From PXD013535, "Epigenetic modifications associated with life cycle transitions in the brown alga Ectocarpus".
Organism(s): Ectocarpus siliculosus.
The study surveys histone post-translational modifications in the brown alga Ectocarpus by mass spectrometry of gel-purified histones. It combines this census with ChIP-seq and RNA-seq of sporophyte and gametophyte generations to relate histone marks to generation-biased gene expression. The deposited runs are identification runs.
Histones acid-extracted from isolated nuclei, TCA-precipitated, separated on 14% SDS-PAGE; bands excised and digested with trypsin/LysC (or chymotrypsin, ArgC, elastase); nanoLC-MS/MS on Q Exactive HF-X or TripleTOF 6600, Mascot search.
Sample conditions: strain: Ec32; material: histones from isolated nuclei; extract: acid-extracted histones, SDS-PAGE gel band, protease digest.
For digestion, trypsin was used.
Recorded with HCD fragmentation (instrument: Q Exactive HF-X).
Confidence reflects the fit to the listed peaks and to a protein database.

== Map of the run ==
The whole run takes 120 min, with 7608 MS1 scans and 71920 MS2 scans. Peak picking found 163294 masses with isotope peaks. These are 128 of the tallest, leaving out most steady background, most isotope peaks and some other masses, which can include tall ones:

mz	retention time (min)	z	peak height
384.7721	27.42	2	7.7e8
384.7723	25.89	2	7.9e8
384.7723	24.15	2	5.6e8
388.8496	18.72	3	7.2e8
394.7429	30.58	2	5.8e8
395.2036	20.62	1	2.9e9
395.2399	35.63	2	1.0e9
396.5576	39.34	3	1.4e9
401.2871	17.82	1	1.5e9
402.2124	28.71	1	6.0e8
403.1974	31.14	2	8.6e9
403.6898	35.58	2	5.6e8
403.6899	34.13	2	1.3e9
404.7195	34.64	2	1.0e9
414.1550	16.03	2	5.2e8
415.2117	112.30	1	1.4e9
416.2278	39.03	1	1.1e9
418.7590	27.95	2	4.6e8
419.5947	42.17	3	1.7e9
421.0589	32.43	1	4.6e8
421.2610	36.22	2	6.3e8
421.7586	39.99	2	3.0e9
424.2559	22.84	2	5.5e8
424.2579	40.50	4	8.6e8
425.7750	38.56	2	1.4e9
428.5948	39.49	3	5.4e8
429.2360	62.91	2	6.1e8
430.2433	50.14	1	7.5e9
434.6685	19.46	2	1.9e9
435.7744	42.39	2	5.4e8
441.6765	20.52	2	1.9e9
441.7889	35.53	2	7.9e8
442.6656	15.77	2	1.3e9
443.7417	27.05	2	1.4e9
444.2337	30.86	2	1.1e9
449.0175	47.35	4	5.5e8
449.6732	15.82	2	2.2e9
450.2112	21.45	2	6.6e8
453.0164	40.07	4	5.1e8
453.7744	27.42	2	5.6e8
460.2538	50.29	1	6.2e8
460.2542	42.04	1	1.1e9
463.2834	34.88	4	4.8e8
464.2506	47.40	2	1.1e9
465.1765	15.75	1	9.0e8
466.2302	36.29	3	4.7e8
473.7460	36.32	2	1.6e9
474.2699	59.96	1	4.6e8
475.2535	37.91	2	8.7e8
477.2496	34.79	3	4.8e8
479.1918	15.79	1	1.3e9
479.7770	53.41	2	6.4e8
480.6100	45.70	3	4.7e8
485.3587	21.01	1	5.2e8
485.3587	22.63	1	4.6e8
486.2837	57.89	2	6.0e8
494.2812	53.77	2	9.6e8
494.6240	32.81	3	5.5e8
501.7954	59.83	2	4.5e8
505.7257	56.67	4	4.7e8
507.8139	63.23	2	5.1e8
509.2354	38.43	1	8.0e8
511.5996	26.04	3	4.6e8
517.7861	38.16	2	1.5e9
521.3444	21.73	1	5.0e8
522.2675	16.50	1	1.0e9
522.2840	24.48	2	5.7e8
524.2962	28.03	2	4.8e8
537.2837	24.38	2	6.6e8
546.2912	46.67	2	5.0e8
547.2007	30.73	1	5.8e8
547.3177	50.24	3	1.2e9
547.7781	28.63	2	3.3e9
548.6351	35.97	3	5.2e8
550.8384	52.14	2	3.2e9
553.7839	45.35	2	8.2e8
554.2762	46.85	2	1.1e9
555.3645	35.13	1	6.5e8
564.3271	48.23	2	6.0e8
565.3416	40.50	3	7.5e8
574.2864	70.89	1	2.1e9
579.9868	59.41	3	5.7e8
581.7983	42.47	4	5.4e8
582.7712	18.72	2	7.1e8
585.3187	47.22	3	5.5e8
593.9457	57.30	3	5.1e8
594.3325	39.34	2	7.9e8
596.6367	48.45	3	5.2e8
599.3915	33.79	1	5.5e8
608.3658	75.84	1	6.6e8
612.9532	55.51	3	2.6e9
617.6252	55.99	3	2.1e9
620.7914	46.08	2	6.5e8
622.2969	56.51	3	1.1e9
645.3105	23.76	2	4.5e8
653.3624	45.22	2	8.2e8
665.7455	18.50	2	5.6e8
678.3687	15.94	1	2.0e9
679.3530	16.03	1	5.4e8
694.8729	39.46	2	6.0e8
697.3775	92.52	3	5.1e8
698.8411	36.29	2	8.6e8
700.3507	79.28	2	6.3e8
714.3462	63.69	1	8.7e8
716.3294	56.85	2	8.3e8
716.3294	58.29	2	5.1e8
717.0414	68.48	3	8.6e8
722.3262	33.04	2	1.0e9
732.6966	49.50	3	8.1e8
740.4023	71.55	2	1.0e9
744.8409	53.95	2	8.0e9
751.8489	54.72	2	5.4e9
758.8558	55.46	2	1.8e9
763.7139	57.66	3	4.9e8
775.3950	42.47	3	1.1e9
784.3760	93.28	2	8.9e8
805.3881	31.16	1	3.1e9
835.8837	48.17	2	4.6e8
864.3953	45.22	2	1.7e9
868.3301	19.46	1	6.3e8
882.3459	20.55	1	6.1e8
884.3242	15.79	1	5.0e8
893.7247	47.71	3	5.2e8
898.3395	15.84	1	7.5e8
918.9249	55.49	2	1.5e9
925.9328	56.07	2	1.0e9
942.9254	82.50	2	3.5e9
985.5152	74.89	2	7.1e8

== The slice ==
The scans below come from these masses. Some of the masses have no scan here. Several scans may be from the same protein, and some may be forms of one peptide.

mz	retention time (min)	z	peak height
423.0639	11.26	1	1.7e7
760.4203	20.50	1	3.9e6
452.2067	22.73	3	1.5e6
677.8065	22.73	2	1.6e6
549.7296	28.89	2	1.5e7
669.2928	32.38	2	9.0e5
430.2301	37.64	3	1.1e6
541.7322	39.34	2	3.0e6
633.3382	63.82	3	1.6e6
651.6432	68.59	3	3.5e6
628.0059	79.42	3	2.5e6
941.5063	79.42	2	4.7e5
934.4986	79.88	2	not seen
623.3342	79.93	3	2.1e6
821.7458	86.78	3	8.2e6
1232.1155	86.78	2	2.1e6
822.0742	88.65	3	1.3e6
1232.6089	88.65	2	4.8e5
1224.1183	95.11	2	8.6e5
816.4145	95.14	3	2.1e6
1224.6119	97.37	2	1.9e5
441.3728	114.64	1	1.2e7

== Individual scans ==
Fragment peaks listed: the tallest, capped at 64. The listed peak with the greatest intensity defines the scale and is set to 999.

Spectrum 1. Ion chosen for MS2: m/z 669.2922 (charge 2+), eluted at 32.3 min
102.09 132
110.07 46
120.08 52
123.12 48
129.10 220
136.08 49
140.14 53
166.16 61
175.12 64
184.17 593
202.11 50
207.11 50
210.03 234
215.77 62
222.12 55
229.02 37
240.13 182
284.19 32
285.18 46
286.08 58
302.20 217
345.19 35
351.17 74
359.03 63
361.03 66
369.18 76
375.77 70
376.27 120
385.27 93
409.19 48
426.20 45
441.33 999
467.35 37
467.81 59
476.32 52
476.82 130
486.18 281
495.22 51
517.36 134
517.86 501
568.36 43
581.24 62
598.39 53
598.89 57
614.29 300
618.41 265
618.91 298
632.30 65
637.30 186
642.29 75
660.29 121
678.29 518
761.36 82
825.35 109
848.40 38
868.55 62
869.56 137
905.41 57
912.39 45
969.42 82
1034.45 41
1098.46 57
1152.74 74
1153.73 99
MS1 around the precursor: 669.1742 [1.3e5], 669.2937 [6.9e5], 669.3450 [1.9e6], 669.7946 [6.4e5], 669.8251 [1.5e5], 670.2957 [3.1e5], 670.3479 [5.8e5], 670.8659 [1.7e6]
Leading candidate: (pyro)-QKEGSFPGDM(ox)SR, firm, 99%
Fragment annotation: imm(F) = 120.08; y1 = 175.12; b2-H2O = 222.12; b2 = 240.13; y3-CH4SO = 345.19; b3-H2O = 351.17; b3 = 369.18; y3 = 409.19; b4 = 426.20; b5-H2O = 495.22; y5 = 581.24; y6-CH4SO = 614.29; a6 = 632.30; p-CH4SO++ = 637.30; b6-H2O = 642.29; b6 = 660.29; y6 = 678.29; y7-CH4SO = 761.36; y7 = 825.35; y9-CH4SO = 905.41; y8 = 912.39; y9 = 969.42; y10-CH4SO = 1034.45; y10 = 1098.46

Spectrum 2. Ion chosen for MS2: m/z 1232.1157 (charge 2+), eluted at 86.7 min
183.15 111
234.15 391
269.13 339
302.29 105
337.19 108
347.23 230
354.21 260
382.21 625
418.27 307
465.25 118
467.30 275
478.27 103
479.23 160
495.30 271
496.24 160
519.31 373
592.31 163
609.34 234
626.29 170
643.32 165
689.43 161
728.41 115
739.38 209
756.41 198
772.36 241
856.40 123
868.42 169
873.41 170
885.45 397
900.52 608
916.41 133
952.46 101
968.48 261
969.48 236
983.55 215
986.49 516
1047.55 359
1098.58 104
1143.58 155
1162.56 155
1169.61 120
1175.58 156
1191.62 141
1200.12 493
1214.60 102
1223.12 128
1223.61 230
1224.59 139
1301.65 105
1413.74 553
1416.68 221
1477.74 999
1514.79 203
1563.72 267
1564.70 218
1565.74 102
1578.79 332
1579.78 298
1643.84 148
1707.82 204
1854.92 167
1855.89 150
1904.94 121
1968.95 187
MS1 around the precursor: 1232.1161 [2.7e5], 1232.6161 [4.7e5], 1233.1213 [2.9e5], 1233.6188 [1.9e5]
Leading candidate: LPGNLNFETPFADM(ox)PNGLTAISK, firm, 99%
Fragment annotation: a2 = 183.15; y2 = 234.15; int(PGN) = 269.13; y3 = 347.23; a4 = 354.21; b4 = 382.21; y4 = 418.27; a5 = 467.30; b5-NH3 = 478.27; b5 = 495.30; y5 = 519.31; b6-NH3 = 592.31; b6 = 609.34; int(PGNLNF) = 643.32; y7 = 689.43; a7 = 728.41; y14++ = 739.38; b7 = 756.41; b8-NH3 = 868.42; b8 = 885.45; y9 = 900.52; b9-H2O = 968.48; b9-NH3 = 969.48; y10-CH4SO = 983.55; b9 = 986.49; y10 = 1047.55; y11-CH4SO = 1098.58; y22-CH4SO++ = 1143.58; y11 = 1162.56; y22++ = 1175.58; p-CH4SO++ = 1200.12; p-H2O++ = 1223.12; p-NH3++ = 1223.61; b12 = 1301.65; y14-CH4SO = 1413.74; b13 = 1416.68; y14 = 1477.74; y15-CH4SO = 1514.79; b14 = 1563.72; y15 = 1578.79; y16 = 1707.82; y17 = 1854.92; y18-CH4SO = 1904.94; y18 = 1968.95

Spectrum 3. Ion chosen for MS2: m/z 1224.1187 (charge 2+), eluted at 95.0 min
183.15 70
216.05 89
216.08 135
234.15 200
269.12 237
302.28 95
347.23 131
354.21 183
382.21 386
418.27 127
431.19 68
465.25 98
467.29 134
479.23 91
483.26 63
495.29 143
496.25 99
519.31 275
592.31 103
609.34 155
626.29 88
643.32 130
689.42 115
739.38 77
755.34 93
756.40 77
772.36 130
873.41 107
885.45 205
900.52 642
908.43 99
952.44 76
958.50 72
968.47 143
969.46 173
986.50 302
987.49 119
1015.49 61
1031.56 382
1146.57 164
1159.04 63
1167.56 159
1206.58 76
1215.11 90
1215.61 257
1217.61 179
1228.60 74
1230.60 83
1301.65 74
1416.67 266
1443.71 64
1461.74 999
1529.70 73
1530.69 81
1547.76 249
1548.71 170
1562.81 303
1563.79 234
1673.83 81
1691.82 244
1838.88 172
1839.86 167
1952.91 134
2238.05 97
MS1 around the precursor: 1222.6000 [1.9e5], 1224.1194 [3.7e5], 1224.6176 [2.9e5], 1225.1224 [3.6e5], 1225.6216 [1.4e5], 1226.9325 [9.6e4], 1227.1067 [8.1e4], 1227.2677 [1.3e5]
Compared with scan 2, the neutral mass is about 15.99 Da lighter. Recurring here: scan 2's b12, b13, y2, y3, y4, y5, y7 and y9. Moved by the same mass: scan 2's y10 to 1031.56, y11 to 1146.57, y14 to 1461.74, y15 to 1562.81, y16 to 1691.82.
Leading candidate: LPGNLNFETPFADMPNGLTAISK, firm, 99%
Fragment annotation: a2 = 183.15; y2 = 234.15; int(PGN) = 269.12; y3 = 347.23; a4 = 354.21; b4 = 382.21; y4 = 418.27; int(PFAD) = 431.19; int(PNGLT) = 483.26; b5 = 495.29; int(PGNLN) = 496.25; y5 = 519.31; b6-NH3 = 592.31; b6 = 609.34; int(PGNLNF) = 643.32; y7 = 689.42; b7-NH3 = 739.38; b7 = 756.40; b8 = 885.45; y9 = 900.52; a9 = 958.50; b9-H2O = 968.47; b9-NH3 = 969.46; b9 = 986.50; y10 = 1031.56; y11 = 1146.57; y22-NH3++ = 1159.04; y22++ = 1167.56; p-H2O++ = 1215.11; p-NH3++ = 1215.61; y12 = 1217.61; b11 = 1230.60; b12 = 1301.65; b13 = 1416.67; y14-H2O = 1443.71; y14 = 1461.74; b14-H2O = 1529.70; b14-NH3 = 1530.69; y15 = 1562.81; y16-H2O = 1673.83; y16 = 1691.82; y17 = 1838.88; y18 = 1952.91

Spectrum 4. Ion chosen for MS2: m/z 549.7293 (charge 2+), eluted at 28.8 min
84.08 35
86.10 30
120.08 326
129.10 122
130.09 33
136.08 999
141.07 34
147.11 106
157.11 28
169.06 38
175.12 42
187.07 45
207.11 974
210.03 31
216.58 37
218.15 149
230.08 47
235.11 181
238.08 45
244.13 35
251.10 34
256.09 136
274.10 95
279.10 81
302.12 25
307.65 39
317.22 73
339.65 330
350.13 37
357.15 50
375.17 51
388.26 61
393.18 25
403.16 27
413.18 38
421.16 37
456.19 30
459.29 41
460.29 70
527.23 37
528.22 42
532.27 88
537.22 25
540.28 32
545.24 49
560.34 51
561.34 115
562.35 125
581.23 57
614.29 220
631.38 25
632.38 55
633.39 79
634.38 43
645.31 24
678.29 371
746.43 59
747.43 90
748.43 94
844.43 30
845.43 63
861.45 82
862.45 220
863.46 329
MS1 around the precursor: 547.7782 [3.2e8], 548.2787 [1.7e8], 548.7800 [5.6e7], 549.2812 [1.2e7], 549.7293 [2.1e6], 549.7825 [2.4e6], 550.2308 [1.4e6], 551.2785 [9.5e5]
Compared with scan 1, this peptide measures about 239.13 Da lighter. Recurring here: that scan's y1, y5 and y6. Moved by the same mass: that scan's b4 to 187.07 (b2 here).
Leading candidate: EGSFPGDM(ox)SR, firm, 99%
Fragment annotation: imm(F) = 120.08; y1-H2O = 157.11; b2-H2O = 169.06; y1 = 175.12; b2 = 187.07; b3-H2O = 256.09; b3 = 274.10; y6-CH4SO++ = 307.65; y6++ = 339.65; b4-H2O = 403.16; y7++ = 413.18; y5 = 581.23; y6-CH4SO = 614.29; y6 = 678.29

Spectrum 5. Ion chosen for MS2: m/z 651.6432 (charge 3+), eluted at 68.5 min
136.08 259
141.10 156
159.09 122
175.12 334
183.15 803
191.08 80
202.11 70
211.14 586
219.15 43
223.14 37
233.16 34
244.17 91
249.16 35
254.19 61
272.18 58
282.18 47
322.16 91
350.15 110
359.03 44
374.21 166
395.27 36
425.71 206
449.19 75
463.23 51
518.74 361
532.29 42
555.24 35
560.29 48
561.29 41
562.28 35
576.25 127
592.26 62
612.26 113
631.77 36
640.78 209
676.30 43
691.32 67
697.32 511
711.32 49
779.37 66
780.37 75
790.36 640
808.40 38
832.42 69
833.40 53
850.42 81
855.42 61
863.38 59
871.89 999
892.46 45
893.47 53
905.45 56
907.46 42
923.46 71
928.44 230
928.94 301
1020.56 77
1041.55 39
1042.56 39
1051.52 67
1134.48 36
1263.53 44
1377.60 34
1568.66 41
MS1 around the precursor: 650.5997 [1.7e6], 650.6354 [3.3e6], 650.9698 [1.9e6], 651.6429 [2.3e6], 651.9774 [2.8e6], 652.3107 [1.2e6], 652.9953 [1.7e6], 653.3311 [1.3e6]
Leading candidate: PLYWLEDADQERFDR, firm, 99%
Fragment annotation: imm(Y) = 136.08; imm(W) = 159.09; y1 = 175.12; a2 = 183.15; b2 = 211.14; int(YW-CO) = 322.16; int(YW) = 350.15; b3 = 374.21; y6++ = 425.71; int(LYW) = 463.23; y8++ = 518.74; a4 = 532.29; b4 = 560.29; y9++ = 576.25; y10-H2O++ = 631.77; y10++ = 640.78; y11++ = 697.32; y12++ = 790.36; y6-NH3 = 833.40; y6 = 850.42; y13-NH3++ = 863.38; y13++ = 871.89; y14++ = 928.44; y14++ M+1 = 928.94; y9-NH3 = 1134.48; y10-NH3 = 1263.53

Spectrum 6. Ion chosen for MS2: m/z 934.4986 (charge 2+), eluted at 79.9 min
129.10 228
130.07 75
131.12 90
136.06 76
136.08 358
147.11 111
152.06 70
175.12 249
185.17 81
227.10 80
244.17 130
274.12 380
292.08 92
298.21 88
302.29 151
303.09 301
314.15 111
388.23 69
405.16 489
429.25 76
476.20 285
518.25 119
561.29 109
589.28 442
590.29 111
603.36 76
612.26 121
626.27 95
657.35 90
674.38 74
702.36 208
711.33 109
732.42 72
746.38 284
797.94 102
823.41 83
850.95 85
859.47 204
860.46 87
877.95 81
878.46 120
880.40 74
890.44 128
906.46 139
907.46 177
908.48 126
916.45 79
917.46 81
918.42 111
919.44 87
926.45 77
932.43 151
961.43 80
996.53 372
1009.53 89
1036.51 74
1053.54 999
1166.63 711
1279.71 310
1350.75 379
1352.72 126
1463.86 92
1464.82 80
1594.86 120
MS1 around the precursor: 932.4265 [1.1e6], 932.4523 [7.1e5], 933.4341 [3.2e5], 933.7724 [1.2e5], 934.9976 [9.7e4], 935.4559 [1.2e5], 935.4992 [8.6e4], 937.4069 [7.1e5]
Leading candidate: IC(cam)MLAILGHITQENVR, firm, 99%
Fragment annotation: y1 = 175.12; b2 = 274.12; int(C(cam)M) = 292.08; int(LAI) = 298.21; y3 = 388.23; b3 = 405.16; int(MLAI) = 429.25; int(C(cam)MLA) = 476.20; b4 = 518.25; a5 = 561.29; b5 = 589.28; a6 = 674.38; b6 = 702.36; y13++ = 732.42; y6 = 746.38; y14++ = 797.94; y7 = 859.47; y15++ = 877.95; y15++ M+1 = 878.46; y8 = 996.53; b9 = 1009.53; y9-NH3 = 1036.51; y9 = 1053.54; y10 = 1166.63; y11 = 1279.71; y12 = 1350.75; y13 = 1463.86; y14 = 1594.86

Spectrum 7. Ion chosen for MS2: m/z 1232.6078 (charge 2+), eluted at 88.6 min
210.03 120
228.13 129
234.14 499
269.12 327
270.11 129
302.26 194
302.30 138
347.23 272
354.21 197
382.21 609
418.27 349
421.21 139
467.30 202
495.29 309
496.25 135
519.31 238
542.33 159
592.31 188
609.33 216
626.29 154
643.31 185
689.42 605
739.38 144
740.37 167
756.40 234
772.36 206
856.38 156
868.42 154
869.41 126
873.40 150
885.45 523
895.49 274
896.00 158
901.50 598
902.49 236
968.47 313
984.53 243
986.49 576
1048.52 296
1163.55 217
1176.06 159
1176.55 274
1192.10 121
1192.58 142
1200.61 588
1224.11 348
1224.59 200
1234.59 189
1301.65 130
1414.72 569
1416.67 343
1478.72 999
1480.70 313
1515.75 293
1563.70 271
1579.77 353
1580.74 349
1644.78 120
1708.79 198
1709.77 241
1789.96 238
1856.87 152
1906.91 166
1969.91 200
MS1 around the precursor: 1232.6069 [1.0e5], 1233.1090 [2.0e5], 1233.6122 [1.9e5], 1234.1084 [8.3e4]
Against scan 2, the neutral mass is about 0.98 Da heavier. Recurring here: scan 2's b12, b13, b14, y2, y3, y4, y5 and y7. Moved by the same mass: scan 2's y9 to 901.50, y10 to 1048.52, y11 to 1163.55, y14 to 1478.72, y15 to 1579.77.
Leading candidate: LPGNLNFETPFADM(ox)PN(deam)GLTAISK, firm, 98%
Fragment annotation: int(NL) = 228.13; y2 = 234.14; int(PGN) = 269.12; int(PN(deam)G) = 270.11; y3 = 347.23; a4 = 354.21; b4 = 382.21; y4 = 418.27; b5 = 495.29; int(PGNLN) = 496.25; y5 = 519.31; b6-NH3 = 592.31; b6 = 609.33; int(PGNLNF) = 643.31; y7 = 689.42; b7-NH3 = 739.38; b7 = 756.40; b8-NH3 = 868.42; b8 = 885.45; y9 = 901.50; b9-H2O = 968.47; y10-CH4SO = 984.53; b9 = 986.49; y10 = 1048.52; y11 = 1163.55; y22++ = 1176.06; p-NH3++ = 1224.11; y12 = 1234.59; b12 = 1301.65; y14-CH4SO = 1414.72; b13 = 1416.67; y14 = 1478.72; b14 = 1563.70; y15 = 1579.77; y16 = 1708.79; y18 = 1969.91

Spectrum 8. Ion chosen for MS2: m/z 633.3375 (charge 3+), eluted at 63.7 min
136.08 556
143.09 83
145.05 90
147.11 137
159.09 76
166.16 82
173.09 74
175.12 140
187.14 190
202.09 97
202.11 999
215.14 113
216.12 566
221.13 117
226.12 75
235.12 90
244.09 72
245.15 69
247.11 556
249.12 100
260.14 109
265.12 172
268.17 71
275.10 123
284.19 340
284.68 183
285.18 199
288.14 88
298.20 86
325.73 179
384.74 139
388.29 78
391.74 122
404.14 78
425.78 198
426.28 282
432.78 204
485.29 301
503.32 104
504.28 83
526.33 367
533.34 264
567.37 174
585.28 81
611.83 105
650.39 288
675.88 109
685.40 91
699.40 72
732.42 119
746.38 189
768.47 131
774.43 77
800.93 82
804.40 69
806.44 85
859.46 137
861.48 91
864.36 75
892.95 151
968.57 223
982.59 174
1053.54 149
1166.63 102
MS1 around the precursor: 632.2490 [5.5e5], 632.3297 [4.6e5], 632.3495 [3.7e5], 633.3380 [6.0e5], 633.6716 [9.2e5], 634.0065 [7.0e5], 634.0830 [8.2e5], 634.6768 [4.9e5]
Leading candidate: IC(pam)M(ox)LAILGHITQENVR, tentative, 40%
Fragment annotation: y1 = 175.12; a2 = 260.14; b2 = 288.14; y12++ = 675.88; y13++ = 732.42; y6 = 746.38; b14-NH3++ = 804.40; y7 = 859.46; y15++ = 892.95; y9 = 1053.54; y10 = 1166.63

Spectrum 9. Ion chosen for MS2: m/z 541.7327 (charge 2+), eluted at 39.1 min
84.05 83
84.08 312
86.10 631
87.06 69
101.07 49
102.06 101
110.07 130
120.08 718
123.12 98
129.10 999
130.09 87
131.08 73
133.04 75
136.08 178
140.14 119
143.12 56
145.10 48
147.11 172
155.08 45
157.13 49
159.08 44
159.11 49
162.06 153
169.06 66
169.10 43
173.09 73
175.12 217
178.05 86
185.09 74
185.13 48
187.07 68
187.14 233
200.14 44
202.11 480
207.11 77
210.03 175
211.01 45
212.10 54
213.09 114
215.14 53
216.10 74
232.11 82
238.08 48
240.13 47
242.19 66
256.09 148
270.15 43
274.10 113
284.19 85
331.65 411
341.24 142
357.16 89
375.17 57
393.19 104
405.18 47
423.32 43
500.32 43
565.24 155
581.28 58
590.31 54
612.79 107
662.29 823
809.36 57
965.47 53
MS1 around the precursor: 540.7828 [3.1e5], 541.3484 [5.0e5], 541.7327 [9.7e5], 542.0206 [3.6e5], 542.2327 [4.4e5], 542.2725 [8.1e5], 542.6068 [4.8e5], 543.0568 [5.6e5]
Compared with scan 4, the neutral mass is about 15.99 Da lighter. Recurring here: that scan's b2, b3 and y1. Moved by the same mass, divided by the ion's charge: that scan's y5 to 565.24, y6 to 662.29, y6++ to 331.65, y7++ to 405.18.
Leading candidate: EGSFPGDMSR, firm, 99%
Fragment annotation: imm(E-H2O) = 84.05; a1 = 102.06; imm(F) = 120.08; a2 = 159.08; b2-H2O = 169.06; y1 = 175.12; b2 = 187.07; b3-H2O = 256.09; b3 = 274.10; y6++ = 331.65; y3 = 393.19; y7++ = 405.18; y5 = 565.24; y6 = 662.29; y7 = 809.36

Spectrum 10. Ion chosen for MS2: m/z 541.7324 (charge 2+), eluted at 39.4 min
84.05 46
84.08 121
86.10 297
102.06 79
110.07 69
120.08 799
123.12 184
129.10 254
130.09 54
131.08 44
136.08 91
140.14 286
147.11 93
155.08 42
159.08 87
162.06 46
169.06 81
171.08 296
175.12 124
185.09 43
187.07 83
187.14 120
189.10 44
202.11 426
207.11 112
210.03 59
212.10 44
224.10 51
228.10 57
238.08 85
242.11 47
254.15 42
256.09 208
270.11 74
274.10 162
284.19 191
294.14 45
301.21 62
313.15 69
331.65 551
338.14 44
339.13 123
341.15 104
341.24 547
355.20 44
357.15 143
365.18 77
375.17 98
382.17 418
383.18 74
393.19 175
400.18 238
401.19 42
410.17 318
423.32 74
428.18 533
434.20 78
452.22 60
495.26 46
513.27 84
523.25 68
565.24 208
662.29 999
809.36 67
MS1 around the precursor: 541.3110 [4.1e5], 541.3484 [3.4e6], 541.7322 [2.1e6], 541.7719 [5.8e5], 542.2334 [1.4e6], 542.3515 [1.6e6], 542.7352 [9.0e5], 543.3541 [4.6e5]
Same precursor as scan 9 and at about the same time. Recurring here: that scan's b2, b3, y1, y3, y5, y6, y6++ and y7.
Leading candidate: EGSFPGDMSR, firm, 99%
Fragment annotation: imm(E-H2O) = 84.05; a1 = 102.06; imm(F) = 120.08; a2 = 159.08; b2-H2O = 169.06; y1 = 175.12; b2 = 187.07; b3-H2O = 256.09; int(PGD) = 270.11; b3 = 274.10; y6++ = 331.65; y3 = 393.19; y5 = 565.24; y6 = 662.29; y7 = 809.36

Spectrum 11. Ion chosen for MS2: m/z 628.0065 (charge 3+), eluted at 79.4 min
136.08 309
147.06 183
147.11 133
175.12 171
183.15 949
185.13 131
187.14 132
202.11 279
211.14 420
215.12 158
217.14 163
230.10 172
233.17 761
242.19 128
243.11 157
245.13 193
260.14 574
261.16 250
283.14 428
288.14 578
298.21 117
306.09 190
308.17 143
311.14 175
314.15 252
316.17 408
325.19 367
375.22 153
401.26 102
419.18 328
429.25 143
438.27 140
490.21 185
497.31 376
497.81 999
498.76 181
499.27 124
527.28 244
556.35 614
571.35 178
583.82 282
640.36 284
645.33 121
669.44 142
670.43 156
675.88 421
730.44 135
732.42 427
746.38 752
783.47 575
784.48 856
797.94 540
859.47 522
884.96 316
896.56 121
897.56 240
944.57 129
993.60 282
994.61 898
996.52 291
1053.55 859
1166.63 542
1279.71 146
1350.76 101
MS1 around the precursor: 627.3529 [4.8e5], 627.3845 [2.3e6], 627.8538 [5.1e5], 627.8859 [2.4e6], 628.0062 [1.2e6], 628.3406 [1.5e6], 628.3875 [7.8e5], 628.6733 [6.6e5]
Compared with scan 6, the neutral mass is about 14.02 Da heavier. The peaks in common include scan 6's y7, y8, y9, y10, y11, y12, y13++ and y14++. Moved by the same mass, divided by the ion's charge: that scan's b2 to 288.14, b3 to 419.18, y15++ to 884.96.
Leading candidate: IC(pam)MLAILGHITQENVR, good, 90%
Fragment annotation: y1 = 175.12; a2 = 260.14; b2 = 288.14; int(LAI) = 298.21; int(LGH) = 308.17; int(MLA) = 316.17; b3 = 419.18; int(MLAI) = 429.25; int(C(pam)MLA) = 490.21; y4-H2O = 499.27; y9++ = 527.28; y10++ = 583.82; y11++ = 640.36; y5 = 645.33; y12++ = 675.88; y13++ = 732.42; y6 = 746.38; y14++ = 797.94; y7 = 859.47; y15++ = 884.96; y8 = 996.52; y9 = 1053.55; y10 = 1166.63; y11 = 1279.71; y12 = 1350.76

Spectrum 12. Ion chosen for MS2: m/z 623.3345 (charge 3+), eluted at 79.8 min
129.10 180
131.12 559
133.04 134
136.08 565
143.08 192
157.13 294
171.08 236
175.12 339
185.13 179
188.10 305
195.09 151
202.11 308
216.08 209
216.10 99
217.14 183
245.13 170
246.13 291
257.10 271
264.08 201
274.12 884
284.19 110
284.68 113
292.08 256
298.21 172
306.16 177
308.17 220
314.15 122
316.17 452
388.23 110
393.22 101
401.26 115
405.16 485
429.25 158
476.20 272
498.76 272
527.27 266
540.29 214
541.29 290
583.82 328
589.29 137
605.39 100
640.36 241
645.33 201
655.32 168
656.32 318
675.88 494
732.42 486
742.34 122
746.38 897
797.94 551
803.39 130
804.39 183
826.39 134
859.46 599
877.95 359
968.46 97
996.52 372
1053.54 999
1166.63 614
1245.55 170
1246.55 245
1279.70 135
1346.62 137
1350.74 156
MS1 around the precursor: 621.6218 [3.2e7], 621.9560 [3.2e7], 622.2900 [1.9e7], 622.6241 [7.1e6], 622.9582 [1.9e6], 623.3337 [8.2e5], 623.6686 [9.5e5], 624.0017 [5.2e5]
Same neutral mass as scan 6, in a different charge state and at about the same time. Shared peaks include that scan's y8, y9, y10, y11, y12, y13++, y14++ and y15++.
Leading candidate: IC(cam)MLAILGHITQENVR, firm, 99%
Fragment annotation: imm(C(cam)) = 133.04; int(LA-CO) = 157.13; y1 = 175.12; int(LA) = 185.13; int(GH) = 195.09; int(ML-CO) = 217.14; int(ML) = 245.13; a2 = 246.13; int(C(cam)M-CO) = 264.08; b2 = 274.12; int(C(cam)M) = 292.08; int(LAI) = 298.21; int(LGH) = 308.17; int(MLA) = 316.17; y3 = 388.23; b3 = 405.16; int(MLAI) = 429.25; int(C(cam)MLA) = 476.20; y8++ = 498.76; y9++ = 527.27; y10++ = 583.82; b5 = 589.29; y11++ = 640.36; y5 = 645.33; y12++ = 675.88; y13++ = 732.42; y6 = 746.38; y14++ = 797.94; y7 = 859.46; y15++ = 877.95; y8 = 996.52; y9 = 1053.54; y10 = 1166.63; y11 = 1279.70; y12 = 1350.74

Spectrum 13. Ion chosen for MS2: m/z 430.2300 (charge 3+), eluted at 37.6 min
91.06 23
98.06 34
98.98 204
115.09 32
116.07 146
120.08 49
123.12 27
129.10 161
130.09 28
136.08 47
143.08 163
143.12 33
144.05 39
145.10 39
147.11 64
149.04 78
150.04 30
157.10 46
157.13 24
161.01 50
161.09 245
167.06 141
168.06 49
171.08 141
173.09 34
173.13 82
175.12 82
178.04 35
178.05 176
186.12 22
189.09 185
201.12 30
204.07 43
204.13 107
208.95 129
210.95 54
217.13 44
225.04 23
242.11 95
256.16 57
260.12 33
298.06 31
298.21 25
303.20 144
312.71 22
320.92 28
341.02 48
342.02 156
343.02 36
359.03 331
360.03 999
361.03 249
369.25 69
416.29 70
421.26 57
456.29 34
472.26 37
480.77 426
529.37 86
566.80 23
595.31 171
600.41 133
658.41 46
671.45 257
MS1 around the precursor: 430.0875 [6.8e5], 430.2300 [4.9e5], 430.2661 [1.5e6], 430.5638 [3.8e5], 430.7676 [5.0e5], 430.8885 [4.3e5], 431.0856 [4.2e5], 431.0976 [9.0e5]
Leading candidate: VGGDPFGTNIRR, fair, 65%
Fragment annotation: imm(F) = 120.08; a2 = 129.10; b2 = 157.10; y1 = 175.12; a3 = 186.12; y8-NH3++ = 472.26; y8++ = 480.77; y10++ = 566.80; y11++ = 595.31
Probable co-eluting peptide: STAALIVGK (2+), giving y1 = 147.11; b2 = 189.09; y2 = 204.13; b3 = 260.12; y3 = 303.20; y4 = 416.29; y5 = 529.37; y6 = 600.41; y7 = 671.45

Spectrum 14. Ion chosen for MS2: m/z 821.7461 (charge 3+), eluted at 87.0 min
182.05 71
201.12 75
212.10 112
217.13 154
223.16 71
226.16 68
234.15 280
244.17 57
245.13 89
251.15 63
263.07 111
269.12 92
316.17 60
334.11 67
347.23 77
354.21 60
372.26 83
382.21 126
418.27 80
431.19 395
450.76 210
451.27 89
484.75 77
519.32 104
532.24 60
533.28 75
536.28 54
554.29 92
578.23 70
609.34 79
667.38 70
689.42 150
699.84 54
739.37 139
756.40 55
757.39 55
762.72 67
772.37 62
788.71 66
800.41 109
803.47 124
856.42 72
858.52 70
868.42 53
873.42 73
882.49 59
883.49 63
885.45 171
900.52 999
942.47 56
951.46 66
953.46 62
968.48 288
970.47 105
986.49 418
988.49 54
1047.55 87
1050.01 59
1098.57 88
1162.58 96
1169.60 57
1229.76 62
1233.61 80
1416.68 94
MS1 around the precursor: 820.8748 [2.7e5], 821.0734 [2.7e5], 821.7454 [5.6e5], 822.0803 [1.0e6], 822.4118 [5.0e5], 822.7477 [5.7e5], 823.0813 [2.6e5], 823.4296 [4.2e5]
The same neutral mass as scan 2, at another charge and at about the same time. The peaks in common include that scan's y3, y4, y5, y7, y9, y10, y11 and y14++.
Leading candidate: LPGNLNFETPFADM(ox)PNGLTAISK, firm, 99%
Fragment annotation: y4-NH3++ = 201.12; int(PN) = 212.10; int(PF-CO) = 217.13; y2 = 234.15; int(PF) = 245.13; y5-H2O++ = 251.15; int(DM(ox)) = 263.07; int(PGN) = 269.12; int(PFA) = 316.17; int(ADM(ox)) = 334.11; y3 = 347.23; a4 = 354.21; b4 = 382.21; y4 = 418.27; int(PFAD) = 431.19; y9++ = 450.76; y5 = 519.32; int(PNGLTA) = 554.29; int(PFADM(ox)) = 578.23; b6 = 609.34; y7 = 689.42; y14++ = 739.37; b7 = 756.40; p-CH4SO+++ = 800.41; y8 = 803.47; b8-NH3 = 868.42; y9-H2O = 882.49; y9-NH3 = 883.49; b8 = 885.45; y9 = 900.52; b9-H2O = 968.48; b9 = 986.49; y10 = 1047.55; y11-CH4SO = 1098.57; y11 = 1162.58; y12 = 1233.61; b13 = 1416.68

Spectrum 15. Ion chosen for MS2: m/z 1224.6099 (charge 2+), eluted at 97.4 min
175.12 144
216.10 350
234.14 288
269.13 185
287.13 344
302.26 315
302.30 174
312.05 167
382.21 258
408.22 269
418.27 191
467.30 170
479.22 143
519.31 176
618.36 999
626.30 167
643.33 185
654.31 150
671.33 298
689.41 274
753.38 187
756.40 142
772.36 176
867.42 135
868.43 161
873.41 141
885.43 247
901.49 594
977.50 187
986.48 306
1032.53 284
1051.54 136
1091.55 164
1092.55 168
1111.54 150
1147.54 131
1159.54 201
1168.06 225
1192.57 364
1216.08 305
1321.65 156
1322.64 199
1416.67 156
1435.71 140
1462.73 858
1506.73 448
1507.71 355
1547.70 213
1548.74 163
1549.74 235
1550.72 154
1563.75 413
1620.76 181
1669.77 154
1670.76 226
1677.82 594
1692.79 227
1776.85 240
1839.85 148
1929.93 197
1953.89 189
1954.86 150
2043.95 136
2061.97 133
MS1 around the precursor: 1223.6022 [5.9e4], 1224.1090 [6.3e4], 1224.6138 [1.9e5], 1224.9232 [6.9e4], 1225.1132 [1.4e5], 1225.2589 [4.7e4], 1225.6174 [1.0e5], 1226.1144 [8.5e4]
Against scan 3, this peptide measures about 0.98 Da heavier. The peaks in common include scan 3's b7, b8, b9, b13, y2, y4, y5 and y7. Moved by the same mass: scan 3's y9 to 901.49, y10 to 1032.53, y11 to 1147.54, y14 to 1462.73, y16 to 1692.79.
Leading candidate: LPGNLNFETPFADMPN(deam)GLTAISK, firm, 98%
Fragment annotation: y2 = 234.14; b4 = 382.21; y4 = 418.27; y5 = 519.31; y7 = 689.41; b7 = 756.40; b8-H2O = 867.42; b8-NH3 = 868.43; b8 = 885.43; y9 = 901.49; b9 = 986.48; y10 = 1032.53; y11 = 1147.54; y22-NH3++ = 1159.54; y22++ = 1168.06; p-NH3++ = 1216.08; b13 = 1416.67; y14 = 1462.73; b14 = 1547.70; y15 = 1563.75; y16 = 1692.79; y17 = 1839.85; b18 = 1929.93; y18 = 1953.89

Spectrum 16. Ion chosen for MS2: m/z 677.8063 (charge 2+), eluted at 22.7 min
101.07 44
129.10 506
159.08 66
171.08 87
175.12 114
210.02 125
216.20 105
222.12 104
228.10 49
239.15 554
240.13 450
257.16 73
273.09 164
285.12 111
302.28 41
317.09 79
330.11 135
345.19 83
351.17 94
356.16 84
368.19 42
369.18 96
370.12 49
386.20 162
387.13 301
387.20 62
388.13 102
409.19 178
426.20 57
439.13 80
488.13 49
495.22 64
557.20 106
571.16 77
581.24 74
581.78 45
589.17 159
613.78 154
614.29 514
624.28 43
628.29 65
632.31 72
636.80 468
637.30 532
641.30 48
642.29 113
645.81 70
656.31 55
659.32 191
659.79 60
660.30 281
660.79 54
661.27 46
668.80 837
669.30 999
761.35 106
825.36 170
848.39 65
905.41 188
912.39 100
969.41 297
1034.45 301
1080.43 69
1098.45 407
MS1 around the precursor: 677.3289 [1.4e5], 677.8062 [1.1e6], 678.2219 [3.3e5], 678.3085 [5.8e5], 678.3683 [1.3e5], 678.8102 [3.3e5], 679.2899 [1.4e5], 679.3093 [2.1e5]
Against scan 1, this peptide measures about 17.03 Da heavier. Shared peaks include that scan's y1, y3, y5, y7, y8, y9 and y10. Moved by the same mass: scan 1's b2 to 257.16, b3 to 386.20.
Leading candidate: QKEGSFPGDM(ox)SR, firm, 99%
Fragment annotation: a1 = 101.07; y1 = 175.12; b2-H2O = 239.15; b2-NH3 = 240.13; b2 = 257.16; y3-CH4SO = 345.19; b3-H2O = 368.19; b3-NH3 = 369.18; b3 = 386.20; y3 = 409.19; b4-NH3 = 426.20; y5 = 581.24; y11-CH4SO++ = 581.78; y11++ = 613.78; y6-CH4SO = 614.29; p-CH4SO++ = 645.81; b6-H2O = 659.32; b6-NH3 = 660.30; p-H2O++ = 668.80; p-NH3++ = 669.30; y7-CH4SO = 761.35; y7 = 825.36; y8-CH4SO = 848.39; y9-CH4SO = 905.41; y8 = 912.39; y9 = 969.41; y10-CH4SO = 1034.45; y10-H2O = 1080.43; y10 = 1098.45

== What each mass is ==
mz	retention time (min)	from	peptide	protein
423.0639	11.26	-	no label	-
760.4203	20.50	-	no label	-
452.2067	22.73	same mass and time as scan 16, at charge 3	QKEGSFPGDM(ox)SR	LHC
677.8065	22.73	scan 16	QKEGSFPGDM(ox)SR	LHC
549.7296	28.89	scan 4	EGSFPGDM(ox)SR	LHC
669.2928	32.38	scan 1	(pyro)-QKEGSFPGDM(ox)SR	LHC
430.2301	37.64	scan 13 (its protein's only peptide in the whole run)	VGGDPFGTNIRR (uncertain)	Uncharacterized protein (D7G1N2), if the peptide is right (rests on one peptide)
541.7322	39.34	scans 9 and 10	EGSFPGDMSR	LHC
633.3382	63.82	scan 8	IC(pam)M(ox)LAILGHITQENVR (only a guess)	LHC, if the peptide is right
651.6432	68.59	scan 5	PLYWLEDADQERFDR	LHC
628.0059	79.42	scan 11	IC(pam)MLAILGHITQENVR	LHC
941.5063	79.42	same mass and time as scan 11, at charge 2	IC(pam)MLAILGHITQENVR	LHC
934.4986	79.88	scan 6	IC(cam)MLAILGHITQENVR	LHC
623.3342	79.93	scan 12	IC(cam)MLAILGHITQENVR	LHC
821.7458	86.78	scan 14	LPGNLNFETPFADM(ox)PNGLTAISK	LHC
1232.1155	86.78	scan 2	LPGNLNFETPFADM(ox)PNGLTAISK	LHC
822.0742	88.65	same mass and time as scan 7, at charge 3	LPGNLNFETPFADM(ox)PN(deam)GLTAISK	LHC
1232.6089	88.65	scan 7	LPGNLNFETPFADM(ox)PN(deam)GLTAISK	LHC
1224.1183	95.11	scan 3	LPGNLNFETPFADMPNGLTAISK	LHC
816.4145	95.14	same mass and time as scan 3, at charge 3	LPGNLNFETPFADMPNGLTAISK	LHC
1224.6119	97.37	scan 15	LPGNLNFETPFADMPN(deam)GLTAISK	LHC
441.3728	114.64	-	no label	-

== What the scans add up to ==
- Scans 1, 2, 3, 4, 5, 6, 7, 9, 10, 11, 12, 14, 15 and 16: 5 peptides of Chlorophyll binding protein (LHC, D7FKU4). These scans cover residues 58-72, 83-121 and 144-155 of its 219 residues. Scan 8 may belong here too.